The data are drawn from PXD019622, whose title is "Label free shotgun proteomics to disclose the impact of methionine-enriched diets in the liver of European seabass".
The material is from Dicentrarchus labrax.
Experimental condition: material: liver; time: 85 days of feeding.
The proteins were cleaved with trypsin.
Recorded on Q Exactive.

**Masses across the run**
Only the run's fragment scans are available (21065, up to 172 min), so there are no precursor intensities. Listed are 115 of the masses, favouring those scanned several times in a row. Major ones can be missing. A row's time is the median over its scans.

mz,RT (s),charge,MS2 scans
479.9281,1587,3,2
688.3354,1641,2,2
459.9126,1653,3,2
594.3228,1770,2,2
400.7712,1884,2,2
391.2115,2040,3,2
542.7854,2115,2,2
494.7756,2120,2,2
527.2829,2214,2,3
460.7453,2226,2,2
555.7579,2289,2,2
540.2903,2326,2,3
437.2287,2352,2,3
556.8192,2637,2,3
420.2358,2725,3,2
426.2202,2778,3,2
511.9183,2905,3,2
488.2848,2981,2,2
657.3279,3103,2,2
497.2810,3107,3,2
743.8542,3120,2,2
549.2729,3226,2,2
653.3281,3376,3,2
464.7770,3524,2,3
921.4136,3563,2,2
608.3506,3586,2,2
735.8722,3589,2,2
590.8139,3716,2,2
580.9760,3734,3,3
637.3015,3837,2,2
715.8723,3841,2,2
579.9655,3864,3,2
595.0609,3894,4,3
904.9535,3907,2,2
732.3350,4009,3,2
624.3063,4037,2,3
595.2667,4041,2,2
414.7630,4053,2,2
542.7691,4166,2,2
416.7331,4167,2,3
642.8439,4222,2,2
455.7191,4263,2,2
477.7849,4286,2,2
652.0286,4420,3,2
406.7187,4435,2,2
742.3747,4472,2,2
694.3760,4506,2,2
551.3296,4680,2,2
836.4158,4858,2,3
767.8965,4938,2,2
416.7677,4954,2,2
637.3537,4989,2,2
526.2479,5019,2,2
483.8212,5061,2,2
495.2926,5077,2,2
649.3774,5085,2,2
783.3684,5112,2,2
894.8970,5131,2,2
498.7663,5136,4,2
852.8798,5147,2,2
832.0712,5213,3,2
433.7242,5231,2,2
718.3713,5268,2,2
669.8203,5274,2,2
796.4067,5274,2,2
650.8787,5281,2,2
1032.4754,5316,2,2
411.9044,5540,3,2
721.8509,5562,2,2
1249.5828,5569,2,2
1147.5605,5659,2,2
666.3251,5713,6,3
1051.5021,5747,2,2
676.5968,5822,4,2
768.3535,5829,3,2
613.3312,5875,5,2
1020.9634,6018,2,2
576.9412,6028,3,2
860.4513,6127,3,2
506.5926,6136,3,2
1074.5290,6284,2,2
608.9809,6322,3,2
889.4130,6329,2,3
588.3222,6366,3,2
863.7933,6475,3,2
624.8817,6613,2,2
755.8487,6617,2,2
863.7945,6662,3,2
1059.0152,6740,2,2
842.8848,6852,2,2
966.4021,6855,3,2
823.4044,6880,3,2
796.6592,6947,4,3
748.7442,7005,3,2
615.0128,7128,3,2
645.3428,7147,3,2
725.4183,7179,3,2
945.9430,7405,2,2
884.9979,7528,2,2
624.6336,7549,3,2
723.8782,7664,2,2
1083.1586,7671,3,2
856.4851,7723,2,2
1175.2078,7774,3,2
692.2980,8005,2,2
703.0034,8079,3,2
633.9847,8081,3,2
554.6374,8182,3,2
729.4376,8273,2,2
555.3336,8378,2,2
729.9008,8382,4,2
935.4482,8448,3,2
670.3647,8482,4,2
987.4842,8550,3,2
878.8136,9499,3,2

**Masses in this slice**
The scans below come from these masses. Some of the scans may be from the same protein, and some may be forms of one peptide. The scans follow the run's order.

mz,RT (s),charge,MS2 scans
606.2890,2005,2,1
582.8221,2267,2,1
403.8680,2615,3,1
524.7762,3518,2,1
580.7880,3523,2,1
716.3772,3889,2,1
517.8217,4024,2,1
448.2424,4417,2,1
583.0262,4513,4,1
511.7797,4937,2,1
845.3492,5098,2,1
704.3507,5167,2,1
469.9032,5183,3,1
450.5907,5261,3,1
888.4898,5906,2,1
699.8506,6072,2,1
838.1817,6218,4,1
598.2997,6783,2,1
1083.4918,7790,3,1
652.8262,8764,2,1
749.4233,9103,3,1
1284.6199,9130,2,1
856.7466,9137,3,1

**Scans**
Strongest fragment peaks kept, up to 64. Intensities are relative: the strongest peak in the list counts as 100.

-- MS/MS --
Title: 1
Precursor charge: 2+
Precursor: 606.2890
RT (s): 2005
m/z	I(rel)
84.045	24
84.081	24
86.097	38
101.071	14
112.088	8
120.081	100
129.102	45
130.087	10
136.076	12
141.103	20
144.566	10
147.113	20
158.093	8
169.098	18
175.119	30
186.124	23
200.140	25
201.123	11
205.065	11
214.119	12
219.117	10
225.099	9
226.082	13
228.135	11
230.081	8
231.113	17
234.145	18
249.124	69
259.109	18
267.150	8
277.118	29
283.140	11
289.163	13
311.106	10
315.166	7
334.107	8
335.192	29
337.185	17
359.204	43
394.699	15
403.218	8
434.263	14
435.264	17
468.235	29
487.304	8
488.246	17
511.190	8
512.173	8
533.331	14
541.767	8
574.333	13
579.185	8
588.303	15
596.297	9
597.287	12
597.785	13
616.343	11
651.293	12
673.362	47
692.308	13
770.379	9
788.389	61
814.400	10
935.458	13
What each peak is: none made
Candidate: unknown

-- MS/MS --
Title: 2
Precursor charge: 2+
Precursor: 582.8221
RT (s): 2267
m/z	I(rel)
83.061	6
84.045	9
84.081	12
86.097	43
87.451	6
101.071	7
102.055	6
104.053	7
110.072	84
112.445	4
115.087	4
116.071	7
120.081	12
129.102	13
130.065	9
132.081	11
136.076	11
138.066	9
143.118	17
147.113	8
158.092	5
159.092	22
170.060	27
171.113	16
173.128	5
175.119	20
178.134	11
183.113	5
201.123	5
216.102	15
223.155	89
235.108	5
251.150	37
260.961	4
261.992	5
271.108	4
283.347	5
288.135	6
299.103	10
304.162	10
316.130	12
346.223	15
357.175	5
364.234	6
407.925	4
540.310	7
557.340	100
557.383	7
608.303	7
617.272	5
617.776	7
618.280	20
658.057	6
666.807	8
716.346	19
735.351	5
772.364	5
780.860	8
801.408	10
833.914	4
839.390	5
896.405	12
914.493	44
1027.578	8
What each peak is:
ion	m/z
y(1) +R	175.119
y(5)	557.340
y(7) +ED	801.408
y(8) +I	914.493
y(9) +I	1027.578
b(2) +HI	251.150
b(3) +I	364.234
b(5) +ED	608.303
y(1)-NH3	158.092
y(5)-NH3	540.310
b(3)-H2O	346.223
a(2)	223.155
imm. E-H2O	84.045
imm. L/I	86.097
imm. E	102.055
imm. H	110.072
Candidate: HIIEDPATLR [99%]
Source protein: E3 ubiquitin-protein ligase HUWE1 (huwe1, A0A8C4I1S7)

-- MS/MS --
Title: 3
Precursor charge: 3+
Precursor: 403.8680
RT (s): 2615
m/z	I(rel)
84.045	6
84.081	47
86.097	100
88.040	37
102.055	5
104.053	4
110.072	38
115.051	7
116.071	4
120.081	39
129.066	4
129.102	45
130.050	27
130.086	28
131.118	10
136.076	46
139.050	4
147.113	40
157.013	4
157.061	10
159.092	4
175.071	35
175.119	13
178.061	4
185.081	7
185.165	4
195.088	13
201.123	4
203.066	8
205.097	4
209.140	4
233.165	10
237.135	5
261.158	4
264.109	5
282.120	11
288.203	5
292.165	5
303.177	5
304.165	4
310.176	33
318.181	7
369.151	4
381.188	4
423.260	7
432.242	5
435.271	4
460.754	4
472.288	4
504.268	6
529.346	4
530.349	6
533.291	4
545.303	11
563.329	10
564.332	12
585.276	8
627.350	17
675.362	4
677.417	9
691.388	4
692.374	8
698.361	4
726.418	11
What each peak is:
ion	m/z
y(1) +K	147.113
y(2) +Y	310.176
y(3) +I	423.260
y(5) +GF	627.350
y(6) +V	726.418
y(7)^2+ +H	432.242
y(8)^2+ +G	460.754
y(9)^2+ +S	504.268
b(2) +DS	203.066
y(1)-H2O	129.102
y(1)-NH3	130.086
y(2)-H2O	292.165
a(1)	88.040
a(2)	175.071
internal-GH	195.088
internal-GF	205.097
internal-HV-CO	209.140
internal-FI-CO	233.165
internal-HV	237.135
internal-FI	261.158
internal-SGH-H2O	264.109
internal-SGH	282.120
internal-VGF	304.165
internal-GFI	318.181
internal-SSGH	369.151
internal-SGHV	381.188
imm. K-NH3	84.081
imm. L/I	86.097
imm. H	110.072
imm. F	120.081
imm. Y	136.076
Candidate: DSSGHVGFIYK [99%]
Source protein: Syndecan binding protein (syntenin) 2 (sdcbp2, A0A8P4GBI6)

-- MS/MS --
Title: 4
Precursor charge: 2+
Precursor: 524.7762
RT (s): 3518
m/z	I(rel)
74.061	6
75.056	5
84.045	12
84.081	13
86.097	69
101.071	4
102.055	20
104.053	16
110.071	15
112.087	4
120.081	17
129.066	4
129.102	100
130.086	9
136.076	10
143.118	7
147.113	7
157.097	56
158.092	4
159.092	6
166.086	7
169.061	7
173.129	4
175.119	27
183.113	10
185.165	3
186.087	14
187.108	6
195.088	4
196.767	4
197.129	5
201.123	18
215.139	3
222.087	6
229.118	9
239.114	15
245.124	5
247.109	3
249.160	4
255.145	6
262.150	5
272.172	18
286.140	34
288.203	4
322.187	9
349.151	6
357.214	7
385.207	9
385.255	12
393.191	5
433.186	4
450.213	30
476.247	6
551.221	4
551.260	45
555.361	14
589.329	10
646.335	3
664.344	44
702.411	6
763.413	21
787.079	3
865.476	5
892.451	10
What each peak is:
ion	m/z
y(1) +R	175.119
y(2) +S	262.150
y(3) +M	393.191
y(4) +G	450.213
y(5) +T	551.260
y(6) +L	664.344
y(7) +V	763.413
y(8) +E	892.451
b(2) +GV	157.097
b(3) +E	286.140
b(4) +V	385.207
y(1)-NH3	158.092
y(2)-NH3	245.124
y(4)-NH3	433.186
y(6)-H2O	646.335
a(2)	129.102
a(4)	357.214
internal-LT-H2O	197.129
internal-VE-CO	201.123
internal-LT	215.139
internal-VE	229.118
imm. T	74.061
imm. E-H2O	84.045
imm. L/I	86.097
imm. E	102.055
imm. M	104.053
imm. R-NH3	112.087
Candidate: GVEVLTGMSR [99%]
Source protein: T-complex protein 1 subunit delta (cct4, A0A8C4GZ95)

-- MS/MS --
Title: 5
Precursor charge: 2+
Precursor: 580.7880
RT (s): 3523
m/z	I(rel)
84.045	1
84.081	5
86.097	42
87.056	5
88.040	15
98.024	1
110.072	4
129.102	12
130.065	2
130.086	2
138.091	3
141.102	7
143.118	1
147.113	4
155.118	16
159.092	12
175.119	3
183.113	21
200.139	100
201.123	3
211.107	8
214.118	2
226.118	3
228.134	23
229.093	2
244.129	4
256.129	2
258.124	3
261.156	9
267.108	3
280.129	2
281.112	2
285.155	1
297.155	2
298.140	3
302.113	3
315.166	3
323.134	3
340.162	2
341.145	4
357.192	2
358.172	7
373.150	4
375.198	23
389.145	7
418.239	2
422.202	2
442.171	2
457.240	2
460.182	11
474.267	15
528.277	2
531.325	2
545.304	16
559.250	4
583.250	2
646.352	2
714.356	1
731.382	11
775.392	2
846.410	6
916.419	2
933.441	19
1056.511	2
What each peak is:
ion	m/z
y(1) +K	147.113
y(2) +N	261.156
y(3) +N	375.198
y(4) +V	474.267
y(5) +A	545.304
y(6) +W	731.382
y(7) +D	846.410
y(8) +S	933.441
b(2) +NL	228.134
b(3) +S	315.166
y(1)-H2O	129.102
y(1)-NH3	130.086
y(2)-NH3	244.129
y(3)-NH3	358.172
y(4)-NH3	457.240
y(5)-NH3	528.277
y(6)-NH3	714.356
y(8)-NH3	916.419
b(2)-NH3	211.107
b(3)-H2O	297.155
b(3)-NH3	298.140
a(1)	87.056
a(2)	200.139
internal-LS-H2O	183.113
internal-LS	201.123
internal-VN	214.118
internal-NN	229.093
internal-WA	258.124
internal-AVN	285.155
internal-DW	302.113
internal-WAV	357.192
internal-DWA	373.150
internal-SDW	389.145
internal-SDWA	460.182
imm. K-NH3	84.081
imm. L/I	86.097
imm. D	88.040
imm. W	159.092
Candidate: NLSDWAVNNK [99%]
Source protein: Si:ch211-153b23.5 (A0A8C4EHH5)
Further peaks fit a co-eluting peptide: HEWQVNGLEDLKDR (3+, m/z 580.29): y(1) 175.119, b(2) 267.108, y(3) 418.239, y(4) 531.325, y(5) 646.352, y(6) 775.392

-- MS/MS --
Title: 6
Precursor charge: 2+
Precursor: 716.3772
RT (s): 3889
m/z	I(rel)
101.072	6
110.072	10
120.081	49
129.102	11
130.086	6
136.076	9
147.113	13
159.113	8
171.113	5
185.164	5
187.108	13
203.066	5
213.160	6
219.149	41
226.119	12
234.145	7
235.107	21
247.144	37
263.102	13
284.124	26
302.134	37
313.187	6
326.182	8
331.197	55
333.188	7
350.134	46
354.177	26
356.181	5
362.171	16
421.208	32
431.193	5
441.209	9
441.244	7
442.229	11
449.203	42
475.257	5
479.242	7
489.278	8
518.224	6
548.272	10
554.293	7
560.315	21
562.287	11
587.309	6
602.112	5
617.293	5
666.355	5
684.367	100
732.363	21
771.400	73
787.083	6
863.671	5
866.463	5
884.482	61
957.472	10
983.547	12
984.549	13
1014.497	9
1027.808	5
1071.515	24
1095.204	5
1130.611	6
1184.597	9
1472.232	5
What each peak is:
ion	m/z
y(1) +K	147.113
y(2) +S	234.145
y(3) +P	331.197
y(6) +GAQ	587.309
y(7) +P	684.367
y(8) +S	771.400
y(9) +L	884.482
y(10) +V	983.547
y(11) +F	1130.611
b(2) +VS	187.108
b(3) +D	302.134
b(4) +F	449.203
b(5) +V	548.272
y(1)-H2O	129.102
y(1)-NH3	130.086
y(3)-H2O	313.187
y(4)-H2O	441.244
y(4)-NH3	442.229
y(7)-H2O	666.355
b(3)-H2O	284.124
b(4)-H2O	431.193
a(2)	159.113
a(4)	421.208
internal-VL-CO	185.164
internal-SD	203.066
internal-VL	213.160
internal-FV-CO	219.149
internal-QP	226.119
internal-DF-CO	235.107
internal-FV	247.144
internal-DF	263.102
internal-SDF	350.134
internal-PGAQ	354.177
internal-DFV	362.171
internal-DFVL	475.257
imm. Q	101.072
imm. F	120.081
y(10) iso1	984.549
Candidate: VSDFVLSPGAQPSK [99%]
Source protein: Eukaryotic translation initiation factor 2A (eif2a, A0A8C4GH77)

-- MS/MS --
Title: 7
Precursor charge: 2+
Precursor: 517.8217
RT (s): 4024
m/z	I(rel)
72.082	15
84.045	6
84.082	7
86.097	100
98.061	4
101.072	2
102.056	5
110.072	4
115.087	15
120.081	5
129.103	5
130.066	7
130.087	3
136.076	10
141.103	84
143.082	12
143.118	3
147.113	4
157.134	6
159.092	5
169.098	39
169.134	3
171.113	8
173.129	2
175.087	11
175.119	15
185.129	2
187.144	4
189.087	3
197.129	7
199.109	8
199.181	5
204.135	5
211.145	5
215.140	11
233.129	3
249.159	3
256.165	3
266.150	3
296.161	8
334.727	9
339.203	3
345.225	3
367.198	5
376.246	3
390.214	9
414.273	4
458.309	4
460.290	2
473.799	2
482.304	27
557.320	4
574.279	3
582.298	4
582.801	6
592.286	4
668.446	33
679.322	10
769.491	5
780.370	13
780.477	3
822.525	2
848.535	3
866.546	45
What each peak is:
ion	m/z
y(1) +R	175.119
y(3) +AV	345.225
y(4) +L	458.309
y(6) +PL	668.446
y(6)^2+	334.727
y(7) +T	769.491
y(8) +P	866.546
y(9)^2+ +P	482.304
b(2) +AP	169.098
b(3) +P	266.150
b(4) +T	367.198
y(7)-H2O^2+	376.246
y(8)-H2O	848.535
a(2)	141.103
a(4)	339.203
internal-AV-CO	143.118
internal-LA-CO	157.134
internal-AV	171.113
internal-LA	185.129
internal-PT	199.109
internal-PL	211.145
internal-PPT	296.161
imm. V	72.082
imm. L/I	86.097
Candidate: APPTPLLAVR [99%]
Source protein: Eukaryotic translation initiation factor 2A (eif2a, A0A8C4GH77)

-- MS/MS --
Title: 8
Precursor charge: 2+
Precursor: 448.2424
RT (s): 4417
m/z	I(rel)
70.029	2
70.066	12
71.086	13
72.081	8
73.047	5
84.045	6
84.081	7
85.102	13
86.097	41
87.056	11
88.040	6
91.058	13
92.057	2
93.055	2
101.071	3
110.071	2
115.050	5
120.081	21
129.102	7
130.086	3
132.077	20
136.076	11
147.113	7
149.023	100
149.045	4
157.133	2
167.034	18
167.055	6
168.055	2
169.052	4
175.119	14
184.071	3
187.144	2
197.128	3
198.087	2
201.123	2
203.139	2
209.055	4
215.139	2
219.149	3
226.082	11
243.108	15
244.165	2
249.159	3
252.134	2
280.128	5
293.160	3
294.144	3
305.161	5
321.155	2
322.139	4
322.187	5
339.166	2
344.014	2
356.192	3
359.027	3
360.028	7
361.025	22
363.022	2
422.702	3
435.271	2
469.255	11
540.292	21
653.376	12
What each peak is:
ion	m/z
y(1) +R	175.119
y(2) +F	322.187
y(3) +F	469.255
y(4) +A	540.292
y(5) +L	653.376
b(2) +NQ	243.108
b(3) +L	356.192
y(2)-NH3	305.161
b(2)-NH3	226.082
b(3)-NH3	339.166
a(1)	87.056
imm. Q-NH3	84.045
imm. L/I	86.097
imm. Q	101.071
imm. F	120.081
Candidate: NQLAFFR [99%]
Source protein: Glia maturation factor (A0A8C4I660)

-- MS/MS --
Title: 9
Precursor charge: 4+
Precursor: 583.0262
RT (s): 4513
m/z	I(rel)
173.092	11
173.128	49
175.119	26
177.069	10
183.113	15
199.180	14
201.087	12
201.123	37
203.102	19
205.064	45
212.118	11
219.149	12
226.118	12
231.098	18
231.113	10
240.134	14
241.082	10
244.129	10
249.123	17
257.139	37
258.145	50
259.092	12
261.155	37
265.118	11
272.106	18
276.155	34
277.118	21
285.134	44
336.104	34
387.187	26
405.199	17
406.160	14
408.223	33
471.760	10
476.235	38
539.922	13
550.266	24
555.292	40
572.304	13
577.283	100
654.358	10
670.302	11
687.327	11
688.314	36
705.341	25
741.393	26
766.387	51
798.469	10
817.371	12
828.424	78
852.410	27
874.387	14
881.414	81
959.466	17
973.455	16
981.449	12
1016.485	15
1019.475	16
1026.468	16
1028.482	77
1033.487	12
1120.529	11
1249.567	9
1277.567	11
What each peak is:
ion	m/z
y(2) +EK	276.155
y(3) +E	405.199
y(3)^2+	203.102
y(4) +A	476.235
y(5) +T	577.283
y(6) +Q	705.341
y(7) +F	852.410
y(8) +E	981.449
b(2) +VT	201.123
b(8)	973.455
y(2)-H2O	258.145
y(3)-H2O	387.187
y(6)-H2O	687.327
y(6)-NH3	688.314
y(11)-NH3^2+	670.302
b(2)-H2O	183.113
a(2)	173.128
internal-FEE	406.160
Candidate: VTEDERDKVFEEFQTAEEK [99%]
Source protein: Tropomyosin 1 (tpm1, A0A8C4NIR6)
Further peaks fit a co-eluting peptide: M[+15.9949]GMSSVFFNK (2+, m/z 582.26): b(2) 205.064, y(2) 261.155, b(3) 336.104, y(3) 408.223, y(4) 555.292, y(5) 654.358, y(6) 741.393, y(7) 828.424, y(8) 959.466, y(9) 1016.485

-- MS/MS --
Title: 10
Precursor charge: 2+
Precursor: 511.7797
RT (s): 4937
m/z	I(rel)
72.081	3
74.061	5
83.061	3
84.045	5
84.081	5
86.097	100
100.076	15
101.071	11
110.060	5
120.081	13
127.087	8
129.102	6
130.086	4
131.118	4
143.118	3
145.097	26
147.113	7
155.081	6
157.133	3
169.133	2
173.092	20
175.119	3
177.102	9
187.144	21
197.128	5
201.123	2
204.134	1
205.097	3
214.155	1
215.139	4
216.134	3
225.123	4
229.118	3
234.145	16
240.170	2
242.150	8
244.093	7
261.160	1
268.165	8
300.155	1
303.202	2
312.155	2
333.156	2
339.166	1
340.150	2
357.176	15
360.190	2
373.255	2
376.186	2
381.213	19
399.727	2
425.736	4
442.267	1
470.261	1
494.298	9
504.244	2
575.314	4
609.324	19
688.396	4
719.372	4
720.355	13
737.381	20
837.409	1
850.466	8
What each peak is:
ion	m/z
y(1) +K	147.113
y(2) +S	234.145
y(3) +F	381.213
y(4) +I	494.298
y(5) +D	609.324
y(6) +Q	737.381
y(7) +I	850.466
y(7)^2+	425.736
b(2) +AT	173.092
y(1)-H2O	129.102
y(1)-NH3	130.086
y(2)-H2O	216.134
y(6)-H2O	719.372
y(6)-NH3	720.355
y(6)-H2O^2+	360.190
b(2)-H2O	155.081
b(3)-H2O	268.165
a(2)	145.097
internal-TI-CO	187.144
internal-TI-H2O	197.128
internal-DI-CO	201.123
internal-IQ-CO	214.155
internal-TI	215.139
internal-DI	229.118
internal-IQ	242.150
internal-QD	244.093
internal-IF	261.160
internal-IQD	357.176
internal-DIF	376.186
internal-IQDI	470.261
internal-QDIF	504.244
imm. T	74.061
imm. Q-NH3	84.045
imm. K-NH3	84.081
imm. L/I	86.097
imm. Q	101.071
imm. F	120.081
Candidate: ATIQDIFSK [99%]
Source protein: Hemoglobin, beta embryonic 1.3 (LOC127357134, A0A1L6V015) (or a close relative)

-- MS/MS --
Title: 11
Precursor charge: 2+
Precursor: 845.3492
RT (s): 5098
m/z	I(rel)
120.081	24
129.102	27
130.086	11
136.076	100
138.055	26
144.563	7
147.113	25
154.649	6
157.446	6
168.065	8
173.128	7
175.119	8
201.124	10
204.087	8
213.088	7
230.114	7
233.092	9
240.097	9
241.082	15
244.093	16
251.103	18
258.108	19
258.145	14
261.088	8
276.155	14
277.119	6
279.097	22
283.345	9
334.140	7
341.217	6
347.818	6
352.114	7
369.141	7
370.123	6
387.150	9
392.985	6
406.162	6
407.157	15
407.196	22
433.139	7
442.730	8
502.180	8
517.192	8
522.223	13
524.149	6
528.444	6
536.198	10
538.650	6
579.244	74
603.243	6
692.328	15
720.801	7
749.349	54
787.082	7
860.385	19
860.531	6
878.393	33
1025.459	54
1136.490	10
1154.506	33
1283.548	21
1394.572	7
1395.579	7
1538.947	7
What each peak is:
ion	m/z
y(1) +K	147.113
y(2) +E	276.155
y(3) +M	407.196
y(4) +D	522.223
y(5) +G	579.244
y(6) +I	692.328
y(7) +G	749.349
y(8) +E	878.393
y(9) +F	1025.459
y(10) +E	1154.506
y(11) +E	1283.548
b(2) +YD	279.097
b(3) +Q	407.157
b(4) +E	536.198
y(1)-H2O	129.102
y(1)-NH3	130.086
y(2)-H2O	258.145
y(8)-H2O	860.385
y(10)-H2O	1136.490
y(12)-NH3	1394.572
b(2)-H2O	261.088
a(2)	251.103
internal-QE-CO	230.114
internal-QE-H2O	240.097
internal-DQ	244.093
internal-QE	258.108
internal-EF	277.119
internal-FEG	334.140
internal-QEE-H2O	369.141
internal-QEE	387.150
internal-EEF	406.162
internal-GDME	433.139
internal-DQEE	502.180
imm. F	120.081
imm. Y	136.076
y(12)-NH3 iso1	1395.579
Candidate: YDQEEFEGIGDMEK [99%]
Source protein: PAT complex subunit CCDC47 (ccdc47, A0A8C4EVU1)

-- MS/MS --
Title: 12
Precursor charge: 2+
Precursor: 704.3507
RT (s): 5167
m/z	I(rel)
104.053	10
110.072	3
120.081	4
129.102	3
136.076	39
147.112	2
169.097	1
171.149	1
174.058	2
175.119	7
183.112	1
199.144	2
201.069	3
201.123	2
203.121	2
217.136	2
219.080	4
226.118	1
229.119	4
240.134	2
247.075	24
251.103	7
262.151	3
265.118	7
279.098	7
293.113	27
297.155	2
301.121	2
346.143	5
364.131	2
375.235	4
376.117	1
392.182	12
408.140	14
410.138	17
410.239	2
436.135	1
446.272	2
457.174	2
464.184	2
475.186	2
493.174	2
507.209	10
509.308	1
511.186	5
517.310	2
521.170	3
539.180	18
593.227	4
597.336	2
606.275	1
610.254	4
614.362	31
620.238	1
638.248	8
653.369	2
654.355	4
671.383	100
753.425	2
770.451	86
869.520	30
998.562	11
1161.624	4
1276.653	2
What each peak is:
ion	m/z
y(1) +R	175.119
y(2) +S	262.151
y(3) +L	375.235
y(4) +A	446.272
y(5) +A	517.310
y(6) +P	614.362
y(7) +G	671.383
y(8) +V	770.451
y(9) +V	869.520
y(10) +E	998.562
y(11) +Y	1161.624
y(12) +D	1276.653
b(2) +MD	247.075
b(3) +Y	410.138
b(4) +E	539.180
b(5) +V	638.248
y(6)-NH3	597.336
y(7)-H2O	653.369
y(7)-NH3	654.355
y(8)-NH3	753.425
b(4)-H2O	521.170
b(5)-H2O	620.238
a(2)	219.080
a(4)	511.186
a(5)	610.254
internal-PA	169.097
internal-VV-CO	171.149
internal-LS-H2O	183.112
internal-VV	199.144
internal-LS	201.123
internal-GPA	226.118
internal-EV	229.119
internal-PAA	240.134
internal-DY-CO	251.103
internal-YE-CO	265.118
internal-DY	279.098
internal-YE	293.113
internal-GPAA	297.155
internal-YEV	392.182
internal-DYE	408.140
internal-DYEV	507.209
imm. M	104.053
imm. Y	136.076
Candidate: MDYEVVGPAALSR [99%]
Source protein: Hemoglobin, beta embryonic 1.3 (LOC127357134, A0A1L6V015) (or a close relative)

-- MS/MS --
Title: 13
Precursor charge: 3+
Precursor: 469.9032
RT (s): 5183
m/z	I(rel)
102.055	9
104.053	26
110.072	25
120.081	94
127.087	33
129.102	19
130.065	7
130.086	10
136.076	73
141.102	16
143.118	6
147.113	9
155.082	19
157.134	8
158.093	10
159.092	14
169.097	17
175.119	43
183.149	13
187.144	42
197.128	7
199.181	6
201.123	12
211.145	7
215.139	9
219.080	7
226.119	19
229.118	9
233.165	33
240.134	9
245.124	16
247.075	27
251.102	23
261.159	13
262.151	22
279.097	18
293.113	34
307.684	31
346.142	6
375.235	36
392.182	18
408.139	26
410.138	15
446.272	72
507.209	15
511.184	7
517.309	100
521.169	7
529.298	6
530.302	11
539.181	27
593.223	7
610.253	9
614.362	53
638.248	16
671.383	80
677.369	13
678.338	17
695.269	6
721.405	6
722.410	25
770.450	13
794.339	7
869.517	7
Same neutral mass as scan 12, in a different charge state and at about the same time. The peaks in common include scan 12's y(2), y(3), y(4), y(5), y(6), y(7), y(8) and y(9).
What each peak is:
ion	m/z
y(1) +R	175.119
y(2) +S	262.151
y(3) +L	375.235
y(4) +A	446.272
y(5) +A	517.309
y(6) +P	614.362
y(6)^2+	307.684
y(7) +G	671.383
y(8) +V	770.450
y(9) +V	869.517
b(2) +MD	247.075
b(3) +Y	410.138
b(4) +E	539.181
b(5) +V	638.248
b(7) +VG	794.339
y(1)-NH3	158.093
y(2)-NH3	245.124
b(4)-H2O	521.169
a(2)	219.080
a(4)	511.184
a(5)	610.253
internal-GP-CO	127.087
internal-PA-CO	141.102
internal-GP	155.082
internal-PA	169.097
internal-LS	201.123
internal-GPA	226.119
internal-EV	229.118
internal-PAA	240.134
internal-DY-CO	251.102
internal-DY	279.097
internal-YE	293.113
internal-YEV	392.182
internal-DYE	408.139
internal-DYEV	507.209
imm. E	102.055
imm. M	104.053
imm. Y	136.076
Candidate: MDYEVVGPAALSR [99%]
Source protein: Hemoglobin, beta embryonic 1.3 (LOC127357134, A0A1L6V015) (or a close relative)

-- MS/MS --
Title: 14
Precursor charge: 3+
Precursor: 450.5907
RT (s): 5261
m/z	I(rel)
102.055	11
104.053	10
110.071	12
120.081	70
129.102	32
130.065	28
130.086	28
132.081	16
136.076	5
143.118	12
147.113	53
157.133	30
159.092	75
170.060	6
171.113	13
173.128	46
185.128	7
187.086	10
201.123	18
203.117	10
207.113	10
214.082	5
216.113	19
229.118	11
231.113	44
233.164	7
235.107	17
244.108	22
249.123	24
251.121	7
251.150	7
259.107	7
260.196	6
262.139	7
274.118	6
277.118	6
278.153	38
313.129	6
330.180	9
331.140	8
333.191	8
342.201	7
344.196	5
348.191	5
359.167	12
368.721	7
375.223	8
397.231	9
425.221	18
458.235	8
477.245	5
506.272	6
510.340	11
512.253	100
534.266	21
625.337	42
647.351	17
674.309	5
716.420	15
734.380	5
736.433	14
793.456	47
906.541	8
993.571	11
What each peak is:
ion	m/z
y(1) +K	147.113
y(2) +I	260.196
y(4) +HL	510.340
y(6) +PE	736.433
y(6)^2+	368.721
y(7) +G	793.456
y(7)^2+	397.231
y(8) +I	906.541
y(9) +S	993.571
b(2) +LG	171.113
y(1)-H2O	129.102
y(1)-NH3	130.086
a(2)	143.118
internal-GWS-H2O	313.129
internal-GWS	331.140
internal-PEHL	477.245
imm. E	102.055
imm. H	110.071
imm. W	159.092
Candidate: LGWSIGPEHLIK [99%]
Source protein: Kynurenine--oxoglutarate transaminase 3 (A0A8C4DEV6)

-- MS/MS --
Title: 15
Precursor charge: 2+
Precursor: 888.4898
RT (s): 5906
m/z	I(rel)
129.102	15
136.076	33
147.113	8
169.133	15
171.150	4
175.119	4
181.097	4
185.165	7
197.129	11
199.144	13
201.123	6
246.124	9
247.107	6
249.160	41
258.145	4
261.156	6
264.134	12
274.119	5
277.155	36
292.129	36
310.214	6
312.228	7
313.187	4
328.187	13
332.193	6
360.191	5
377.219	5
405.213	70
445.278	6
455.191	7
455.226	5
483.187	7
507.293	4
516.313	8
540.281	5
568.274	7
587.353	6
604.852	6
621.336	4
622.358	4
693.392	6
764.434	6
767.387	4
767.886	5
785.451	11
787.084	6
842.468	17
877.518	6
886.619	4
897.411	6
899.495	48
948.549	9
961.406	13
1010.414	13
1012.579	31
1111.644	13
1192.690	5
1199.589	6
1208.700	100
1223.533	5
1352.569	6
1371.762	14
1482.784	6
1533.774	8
What each peak is:
ion	m/z
y(1) +K	147.113
y(2) +N	261.156
y(3) +A	332.193
y(4) +L	445.278
y(5) +A	516.313
y(6) +A	587.353
y(8) +PT	785.451
y(9) +G	842.468
y(10) +G	899.495
y(11) +L	1012.579
y(12) +V	1111.644
y(13) +P	1208.700
y(13)^2+	604.852
y(14) +Y	1371.762
b(2) +LY	277.155
b(3) +Q	405.213
b(4) +Y	568.274
y(1)-H2O	129.102
y(15)-NH3	1482.784
a(2)	249.160
a(3)	377.219
a(4)	540.281
internal-PV-CO	169.133
internal-PV	197.129
internal-YQ-CO	264.134
internal-YQ	292.129
internal-PVL	310.214
internal-YPV	360.191
internal-YQY	455.191
imm. Y	136.076
Candidate: LYQYPVLGGPTAALANK [99%]
Source protein: Eukaryotic translation initiation factor 2A (eif2a, A0A8C4GH77)

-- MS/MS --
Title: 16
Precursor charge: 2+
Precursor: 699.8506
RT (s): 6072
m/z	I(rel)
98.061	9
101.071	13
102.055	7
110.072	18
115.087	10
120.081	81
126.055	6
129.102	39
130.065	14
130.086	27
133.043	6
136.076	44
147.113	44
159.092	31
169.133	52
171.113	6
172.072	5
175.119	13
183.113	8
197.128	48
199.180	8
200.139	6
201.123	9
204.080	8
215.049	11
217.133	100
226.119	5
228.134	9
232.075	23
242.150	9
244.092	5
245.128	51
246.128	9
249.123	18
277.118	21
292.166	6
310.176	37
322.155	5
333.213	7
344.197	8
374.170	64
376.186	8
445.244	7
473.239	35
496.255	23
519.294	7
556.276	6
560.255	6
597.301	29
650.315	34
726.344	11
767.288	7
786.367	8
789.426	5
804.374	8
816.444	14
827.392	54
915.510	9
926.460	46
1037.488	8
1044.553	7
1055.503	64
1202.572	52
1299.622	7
What each peak is:
ion	m/z
y(1) +K	147.113
y(2) +Y	310.176
y(3) +W	496.255
y(4) +T	597.301
y(5) +E	726.344
y(6) +T	827.392
y(7) +V	926.460
y(8) +E	1055.503
y(9) +F	1202.572
y(10) +P	1299.622
y(10)^2+	650.315
b(2) +VP	197.128
b(3) +F	344.197
b(4) +E	473.239
y(1)-H2O	129.102
y(1)-NH3	130.086
y(2)-H2O	292.166
y(8)-H2O	1037.488
a(2)	169.133
a(4)	445.244
internal-VT-H2O	183.113
internal-VT	201.123
internal-PF-CO	217.133
internal-PF	245.128
internal-FE-CO	249.123
internal-FE	277.118
internal-PFE	374.170
internal-FEV	376.186
imm. E	102.055
imm. F	120.081
imm. Y	136.076
imm. W	159.092
Candidate: VPFEVTETWYK [99%]
Source protein: Leucine rich pentatricopeptide repeat containing (lrpprc, A0A8C4NXJ6)

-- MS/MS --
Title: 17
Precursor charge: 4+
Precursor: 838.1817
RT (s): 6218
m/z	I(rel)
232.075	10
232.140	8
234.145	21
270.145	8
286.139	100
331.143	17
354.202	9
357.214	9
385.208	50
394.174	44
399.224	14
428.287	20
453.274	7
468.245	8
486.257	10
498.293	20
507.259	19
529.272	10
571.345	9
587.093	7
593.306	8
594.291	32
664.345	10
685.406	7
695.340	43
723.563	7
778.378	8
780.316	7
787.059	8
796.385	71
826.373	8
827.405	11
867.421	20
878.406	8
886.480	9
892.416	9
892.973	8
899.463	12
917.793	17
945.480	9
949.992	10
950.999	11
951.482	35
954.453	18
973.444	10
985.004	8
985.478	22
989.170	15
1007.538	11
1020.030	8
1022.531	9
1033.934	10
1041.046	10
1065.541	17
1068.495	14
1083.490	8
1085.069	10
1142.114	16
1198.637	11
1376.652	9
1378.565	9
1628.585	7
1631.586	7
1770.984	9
What each peak is:
ion	m/z
y(2) +SK	234.145
y(3) +C[+57.0215]	394.174
y(4) +L	507.259
y(5) +S	594.291
y(6) +T	695.340
y(7) +T	796.385
y(8) +A	867.421
y(9) +S	954.453
y(10) +N	1068.495
y(25)^3+	917.793
y(26)^3+ +T	951.482
y(27)^3+ +L	989.170
b(3) +GVE	286.139
b(4) +V	385.208
b(5) +L	498.293
b(20)^2+	1085.069
b(22)^2+ +LN	1198.637
y(7)-H2O	778.378
a(4)	357.214
Candidate: GVEVLTGMSRPVQLSDRETLLNSATTSLC[+57.0215]SK [90%]
Source protein: T-complex protein 1 subunit delta (cct4, A0A8C4GZ95)

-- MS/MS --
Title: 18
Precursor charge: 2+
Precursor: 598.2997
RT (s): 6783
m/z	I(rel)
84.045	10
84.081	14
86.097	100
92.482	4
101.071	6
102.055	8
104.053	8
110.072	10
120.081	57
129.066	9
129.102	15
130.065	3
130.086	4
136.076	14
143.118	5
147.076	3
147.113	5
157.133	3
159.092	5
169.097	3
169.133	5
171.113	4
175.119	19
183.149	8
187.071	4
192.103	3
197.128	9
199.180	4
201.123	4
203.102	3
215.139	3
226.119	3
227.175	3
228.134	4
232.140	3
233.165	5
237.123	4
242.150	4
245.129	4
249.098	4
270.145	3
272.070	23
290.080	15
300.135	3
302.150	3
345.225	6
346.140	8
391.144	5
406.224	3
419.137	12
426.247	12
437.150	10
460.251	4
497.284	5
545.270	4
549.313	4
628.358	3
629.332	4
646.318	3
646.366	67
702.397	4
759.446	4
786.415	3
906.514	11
What each peak is:
ion	m/z
y(1) +R	175.119
y(2) +G	232.140
y(3) +I	345.225
y(5) +FG	549.313
y(6) +P	646.366
y(7) +I	759.446
y(8) +F	906.514
b(2) +EC[+57.0215]	290.080
b(3) +F	437.150
y(6)-NH3	629.332
b(2)-H2O	272.070
b(3)-H2O	419.137
a(1)	102.055
internal-GI-CO	143.118
internal-GI	171.113
internal-GIG	228.134
internal-PF	245.129
internal-PFG	302.150
imm. E-H2O	84.045
imm. L/I	86.097
imm. F	120.081
Candidate: EC[+57.0215]FIPFGIGR [99%]
Source protein: Cytochrome P450 2U1 (cyp2u1, A0A8C4ESN2)

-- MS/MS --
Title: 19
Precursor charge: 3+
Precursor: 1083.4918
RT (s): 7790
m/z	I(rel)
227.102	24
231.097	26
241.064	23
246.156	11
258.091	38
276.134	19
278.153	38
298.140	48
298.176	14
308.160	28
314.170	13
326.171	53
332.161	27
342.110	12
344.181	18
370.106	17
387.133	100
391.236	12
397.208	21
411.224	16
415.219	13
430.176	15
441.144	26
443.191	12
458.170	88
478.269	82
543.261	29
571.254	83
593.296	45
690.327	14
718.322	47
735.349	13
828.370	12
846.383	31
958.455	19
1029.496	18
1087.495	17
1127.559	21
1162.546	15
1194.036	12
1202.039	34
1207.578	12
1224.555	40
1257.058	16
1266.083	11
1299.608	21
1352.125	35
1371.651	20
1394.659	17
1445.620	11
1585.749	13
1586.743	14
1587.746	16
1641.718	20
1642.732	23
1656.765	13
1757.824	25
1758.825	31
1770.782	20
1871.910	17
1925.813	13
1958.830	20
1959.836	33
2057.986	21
What each peak is: none made
Candidate: no peptide assigned

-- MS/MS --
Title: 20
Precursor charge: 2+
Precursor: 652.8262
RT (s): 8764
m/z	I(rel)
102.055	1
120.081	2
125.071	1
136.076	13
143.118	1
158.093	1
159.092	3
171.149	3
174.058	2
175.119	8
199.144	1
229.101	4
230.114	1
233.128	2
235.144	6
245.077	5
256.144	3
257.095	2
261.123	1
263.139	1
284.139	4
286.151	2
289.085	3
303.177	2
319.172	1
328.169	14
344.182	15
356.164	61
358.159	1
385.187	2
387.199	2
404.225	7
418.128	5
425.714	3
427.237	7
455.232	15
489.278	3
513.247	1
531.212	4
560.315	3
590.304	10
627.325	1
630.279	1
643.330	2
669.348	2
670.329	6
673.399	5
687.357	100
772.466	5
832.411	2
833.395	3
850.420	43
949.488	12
What each peak is:
ion	m/z
y(1) +R	175.119
y(2) +Q	303.177
y(3) +T	404.225
y(4) +W	590.304
y(5) +P	687.357
y(5)^2+	344.182
y(6) +Y	850.420
y(6)^2+	425.714
y(7) +V	949.488
b(2) +C[+39.9949]L	257.095
b(3) +V	356.164
b(4) +V	455.232
y(1)-NH3	158.093
y(2)-NH3	286.151
y(3)-NH3	387.199
y(5)-H2O	669.348
y(5)-NH3	670.329
y(6)-H2O	832.411
y(6)-NH3	833.395
a(2)	229.101
a(3)	328.169
a(4)	427.237
internal-VV-CO	171.149
internal-VV	199.144
internal-TQ	230.114
internal-YP-CO	233.128
internal-VY-CO	235.144
internal-PW-CO	256.144
internal-YP	261.123
internal-VY	263.139
internal-PW	284.139
internal-PWT	385.187
internal-PWTQ	513.247
imm. Y	136.076
imm. W	159.092
Candidate: C[+39.9949]LVVYPWTQR [75%]
Source protein: Hemoglobin, beta embryonic 1.3 (LOC127357134, A0A1L6V015) (or a close relative), if the peptide is right

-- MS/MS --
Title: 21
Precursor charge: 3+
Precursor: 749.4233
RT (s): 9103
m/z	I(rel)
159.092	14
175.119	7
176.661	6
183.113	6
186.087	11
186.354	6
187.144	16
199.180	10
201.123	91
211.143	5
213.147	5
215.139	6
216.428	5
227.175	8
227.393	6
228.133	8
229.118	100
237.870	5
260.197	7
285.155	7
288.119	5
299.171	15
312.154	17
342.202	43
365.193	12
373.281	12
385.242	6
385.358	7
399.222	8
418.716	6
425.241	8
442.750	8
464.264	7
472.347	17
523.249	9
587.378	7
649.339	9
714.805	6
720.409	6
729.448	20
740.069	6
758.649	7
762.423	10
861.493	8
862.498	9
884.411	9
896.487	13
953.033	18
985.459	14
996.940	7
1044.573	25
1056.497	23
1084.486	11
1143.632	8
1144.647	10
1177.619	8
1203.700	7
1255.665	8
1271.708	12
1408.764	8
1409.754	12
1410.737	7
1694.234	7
What each peak is:
ion	m/z
y(2) +IK	260.197
y(3) +L	373.281
y(3)^2+	187.144
y(4) +V	472.347
y(5) +D	587.378
y(7) +AA	729.448
y(9) +WE	1044.573
y(10) +V	1143.632
y(11) +Q	1271.708
y(12) +H	1408.764
y(16)^2+	896.487
y(17)^2+ +L	953.033
b(2) +DL	229.118
b(3) +I	342.202
a(2)	201.123
internal-GQ	186.087
internal-LI-CO	199.180
internal-LI	227.175
internal-QV	228.133
internal-GQV	285.155
internal-LGQ	299.171
internal-VHQ	365.193
internal-ADVL	399.222
internal-QVVH	464.264
imm. W	159.092
Candidate: DLILGQVVHQVWEAADVLIK [99%]
Source protein: E3 ubiquitin-protein ligase HUWE1 (huwe1, A0A8C4I1S7)

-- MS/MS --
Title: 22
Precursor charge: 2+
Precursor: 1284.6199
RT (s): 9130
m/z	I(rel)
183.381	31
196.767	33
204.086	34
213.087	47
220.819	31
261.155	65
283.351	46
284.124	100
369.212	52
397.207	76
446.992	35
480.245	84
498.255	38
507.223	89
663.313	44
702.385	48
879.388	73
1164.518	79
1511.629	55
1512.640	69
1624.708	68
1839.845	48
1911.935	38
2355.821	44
What each peak is:
ion	m/z
y(2) +NK	261.155
y(4) +MD	507.223
y(6) +GV	663.313
y(8) +TD	879.388
y(11) +GEV	1164.518
y(14) +SEM	1511.629
y(15) +L	1624.708
internal-PDA	284.124
internal-IPDA	397.207
internal-PDALT	498.255
y(14) iso1	1512.640
Candidate: YGIPDALTILSEMGEVTDGVMDNK [90%]
Source protein: PAT complex subunit CCDC47 (ccdc47, A0A8C4EVU1)

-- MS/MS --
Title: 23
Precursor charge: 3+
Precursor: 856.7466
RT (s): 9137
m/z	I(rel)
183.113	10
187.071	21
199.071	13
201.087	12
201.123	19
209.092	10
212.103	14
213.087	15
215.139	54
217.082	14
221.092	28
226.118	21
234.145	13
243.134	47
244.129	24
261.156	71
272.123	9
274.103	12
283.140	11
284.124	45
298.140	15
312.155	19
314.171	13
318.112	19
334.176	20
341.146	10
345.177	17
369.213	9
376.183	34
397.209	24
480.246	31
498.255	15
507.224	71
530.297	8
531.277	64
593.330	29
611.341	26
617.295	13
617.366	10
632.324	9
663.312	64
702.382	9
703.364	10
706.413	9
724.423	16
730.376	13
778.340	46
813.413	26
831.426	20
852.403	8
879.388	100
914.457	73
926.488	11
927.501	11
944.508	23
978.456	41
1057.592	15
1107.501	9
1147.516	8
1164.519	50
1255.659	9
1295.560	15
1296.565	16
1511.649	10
Same neutral mass as scan 22, at another charge and at about the same time. The peaks in common include scan 22's y(2), y(4), y(6), y(8) and y(11).
What each peak is:
ion	m/z
y(2) +NK	261.156
y(3) +D	376.183
y(4) +M	507.224
y(6) +GV	663.312
y(7) +D	778.340
y(8) +T	879.388
y(9) +V	978.456
y(10) +E	1107.501
y(11) +G	1164.519
y(12) +M	1295.560
b(2) +YG	221.092
b(3) +I	334.176
b(6) +PDA	617.295
b(7) +L	730.376
b(8) +T	831.426
b(9) +I	944.508
b(10) +L	1057.592
y(2)-NH3	244.129
b(8)-H2O	813.413
b(12)-H2O	1255.659
a(7)	702.382
internal-LS-H2O	183.113
internal-DA	187.071
internal-SE-H2O	199.071
internal-LS	201.123
internal-PD	213.087
internal-LT	215.139
internal-SE	217.082
internal-DGV	272.123
internal-TDG	274.103
internal-PDA	284.124
internal-EMG	318.112
internal-IPDA	397.209
internal-PDALT	498.255
internal-PDALTI	611.341
y(12) iso1	1296.565
Candidate: YGIPDALTILSEMGEVTDGVMDNK [99%]
Source protein: PAT complex subunit CCDC47 (ccdc47, A0A8C4EVU1)

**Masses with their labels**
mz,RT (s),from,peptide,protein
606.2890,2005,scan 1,unknown,-
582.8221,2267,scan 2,HIIEDPATLR,huwe1
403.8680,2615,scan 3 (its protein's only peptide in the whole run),DSSGHVGFIYK,sdcbp2 (rests on one peptide)
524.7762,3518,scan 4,GVEVLTGMSR,cct4
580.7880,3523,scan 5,NLSDWAVNNK,Si:ch211-153b23.5 (A0A8C4EHH5)
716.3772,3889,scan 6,VSDFVLSPGAQPSK,eif2a
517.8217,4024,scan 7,APPTPLLAVR,eif2a
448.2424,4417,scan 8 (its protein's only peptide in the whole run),NQLAFFR,Glia maturation factor (A0A8C4I660) (rests on one peptide)
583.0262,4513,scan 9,VTEDERDKVFEEFQTAEEK,tpm1
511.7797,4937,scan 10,ATIQDIFSK,"Hemoglobin, beta embryonic 1.3 (A0A1L6V015) (or a close relative)"
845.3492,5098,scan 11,YDQEEFEGIGDMEK,ccdc47
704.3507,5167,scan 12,MDYEVVGPAALSR,"Hemoglobin, beta embryonic 1.3 (A0A1L6V015) (or a close relative)"
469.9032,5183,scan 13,MDYEVVGPAALSR,"Hemoglobin, beta embryonic 1.3 (A0A1L6V015) (or a close relative)"
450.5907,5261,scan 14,LGWSIGPEHLIK,Kynurenine--oxoglutarate transaminase 3 (A0A8C4DEV6)
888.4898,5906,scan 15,LYQYPVLGGPTAALANK,eif2a
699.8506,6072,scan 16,VPFEVTETWYK,lrpprc
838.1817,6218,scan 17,GVEVLTGMSRPVQLSDRETLLNSATTSLC[+57.0215]SK,cct4
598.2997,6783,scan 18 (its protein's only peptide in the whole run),EC[+57.0215]FIPFGIGR,cyp2u1 (rests on one peptide)
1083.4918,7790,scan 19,unknown,-
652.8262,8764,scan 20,C[+39.9949]LVVYPWTQR (uncertain),"Hemoglobin, beta embryonic 1.3 (A0A1L6V015) (or a close relative), if the peptide is right"
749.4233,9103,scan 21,DLILGQVVHQVWEAADVLIK,huwe1
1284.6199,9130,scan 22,YGIPDALTILSEMGEVTDGVMDNK,ccdc47
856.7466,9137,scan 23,YGIPDALTILSEMGEVTDGVMDNK,ccdc47

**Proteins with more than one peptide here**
- Scans 2 and 21: 2 peptides of E3 ubiquitin-protein ligase HUWE1 (huwe1, A0A8C4I1S7). These scans cover residues 1553-1572 and 1912-1921 of its 4576 residues.
- Scans 4 and 17: 2 peptides of T-complex protein 1 subunit delta (cct4, A0A8C4GZ95). These scans cover residues 143-173 of its 538 residues.
- Scans 6, 7 and 15: 3 peptides of Eukaryotic translation initiation factor 2A (eif2a, A0A8C4GH77). These scans cover residues 2-11, 169-182 and 199-215 of its 845 residues.
- Scans 10, 12 and 13: 2 peptides of Hemoglobin, beta embryonic 1.3 (LOC127357134, A0A1L6V015). These scans cover residues 10-31 of its 147 residues. Scan 20 may belong here too.
- Scans 11, 22 and 23: 2 peptides of PAT complex subunit CCDC47 (ccdc47, A0A8C4EVU1). These scans cover residues 127-140 and 322-345 of its 512 residues.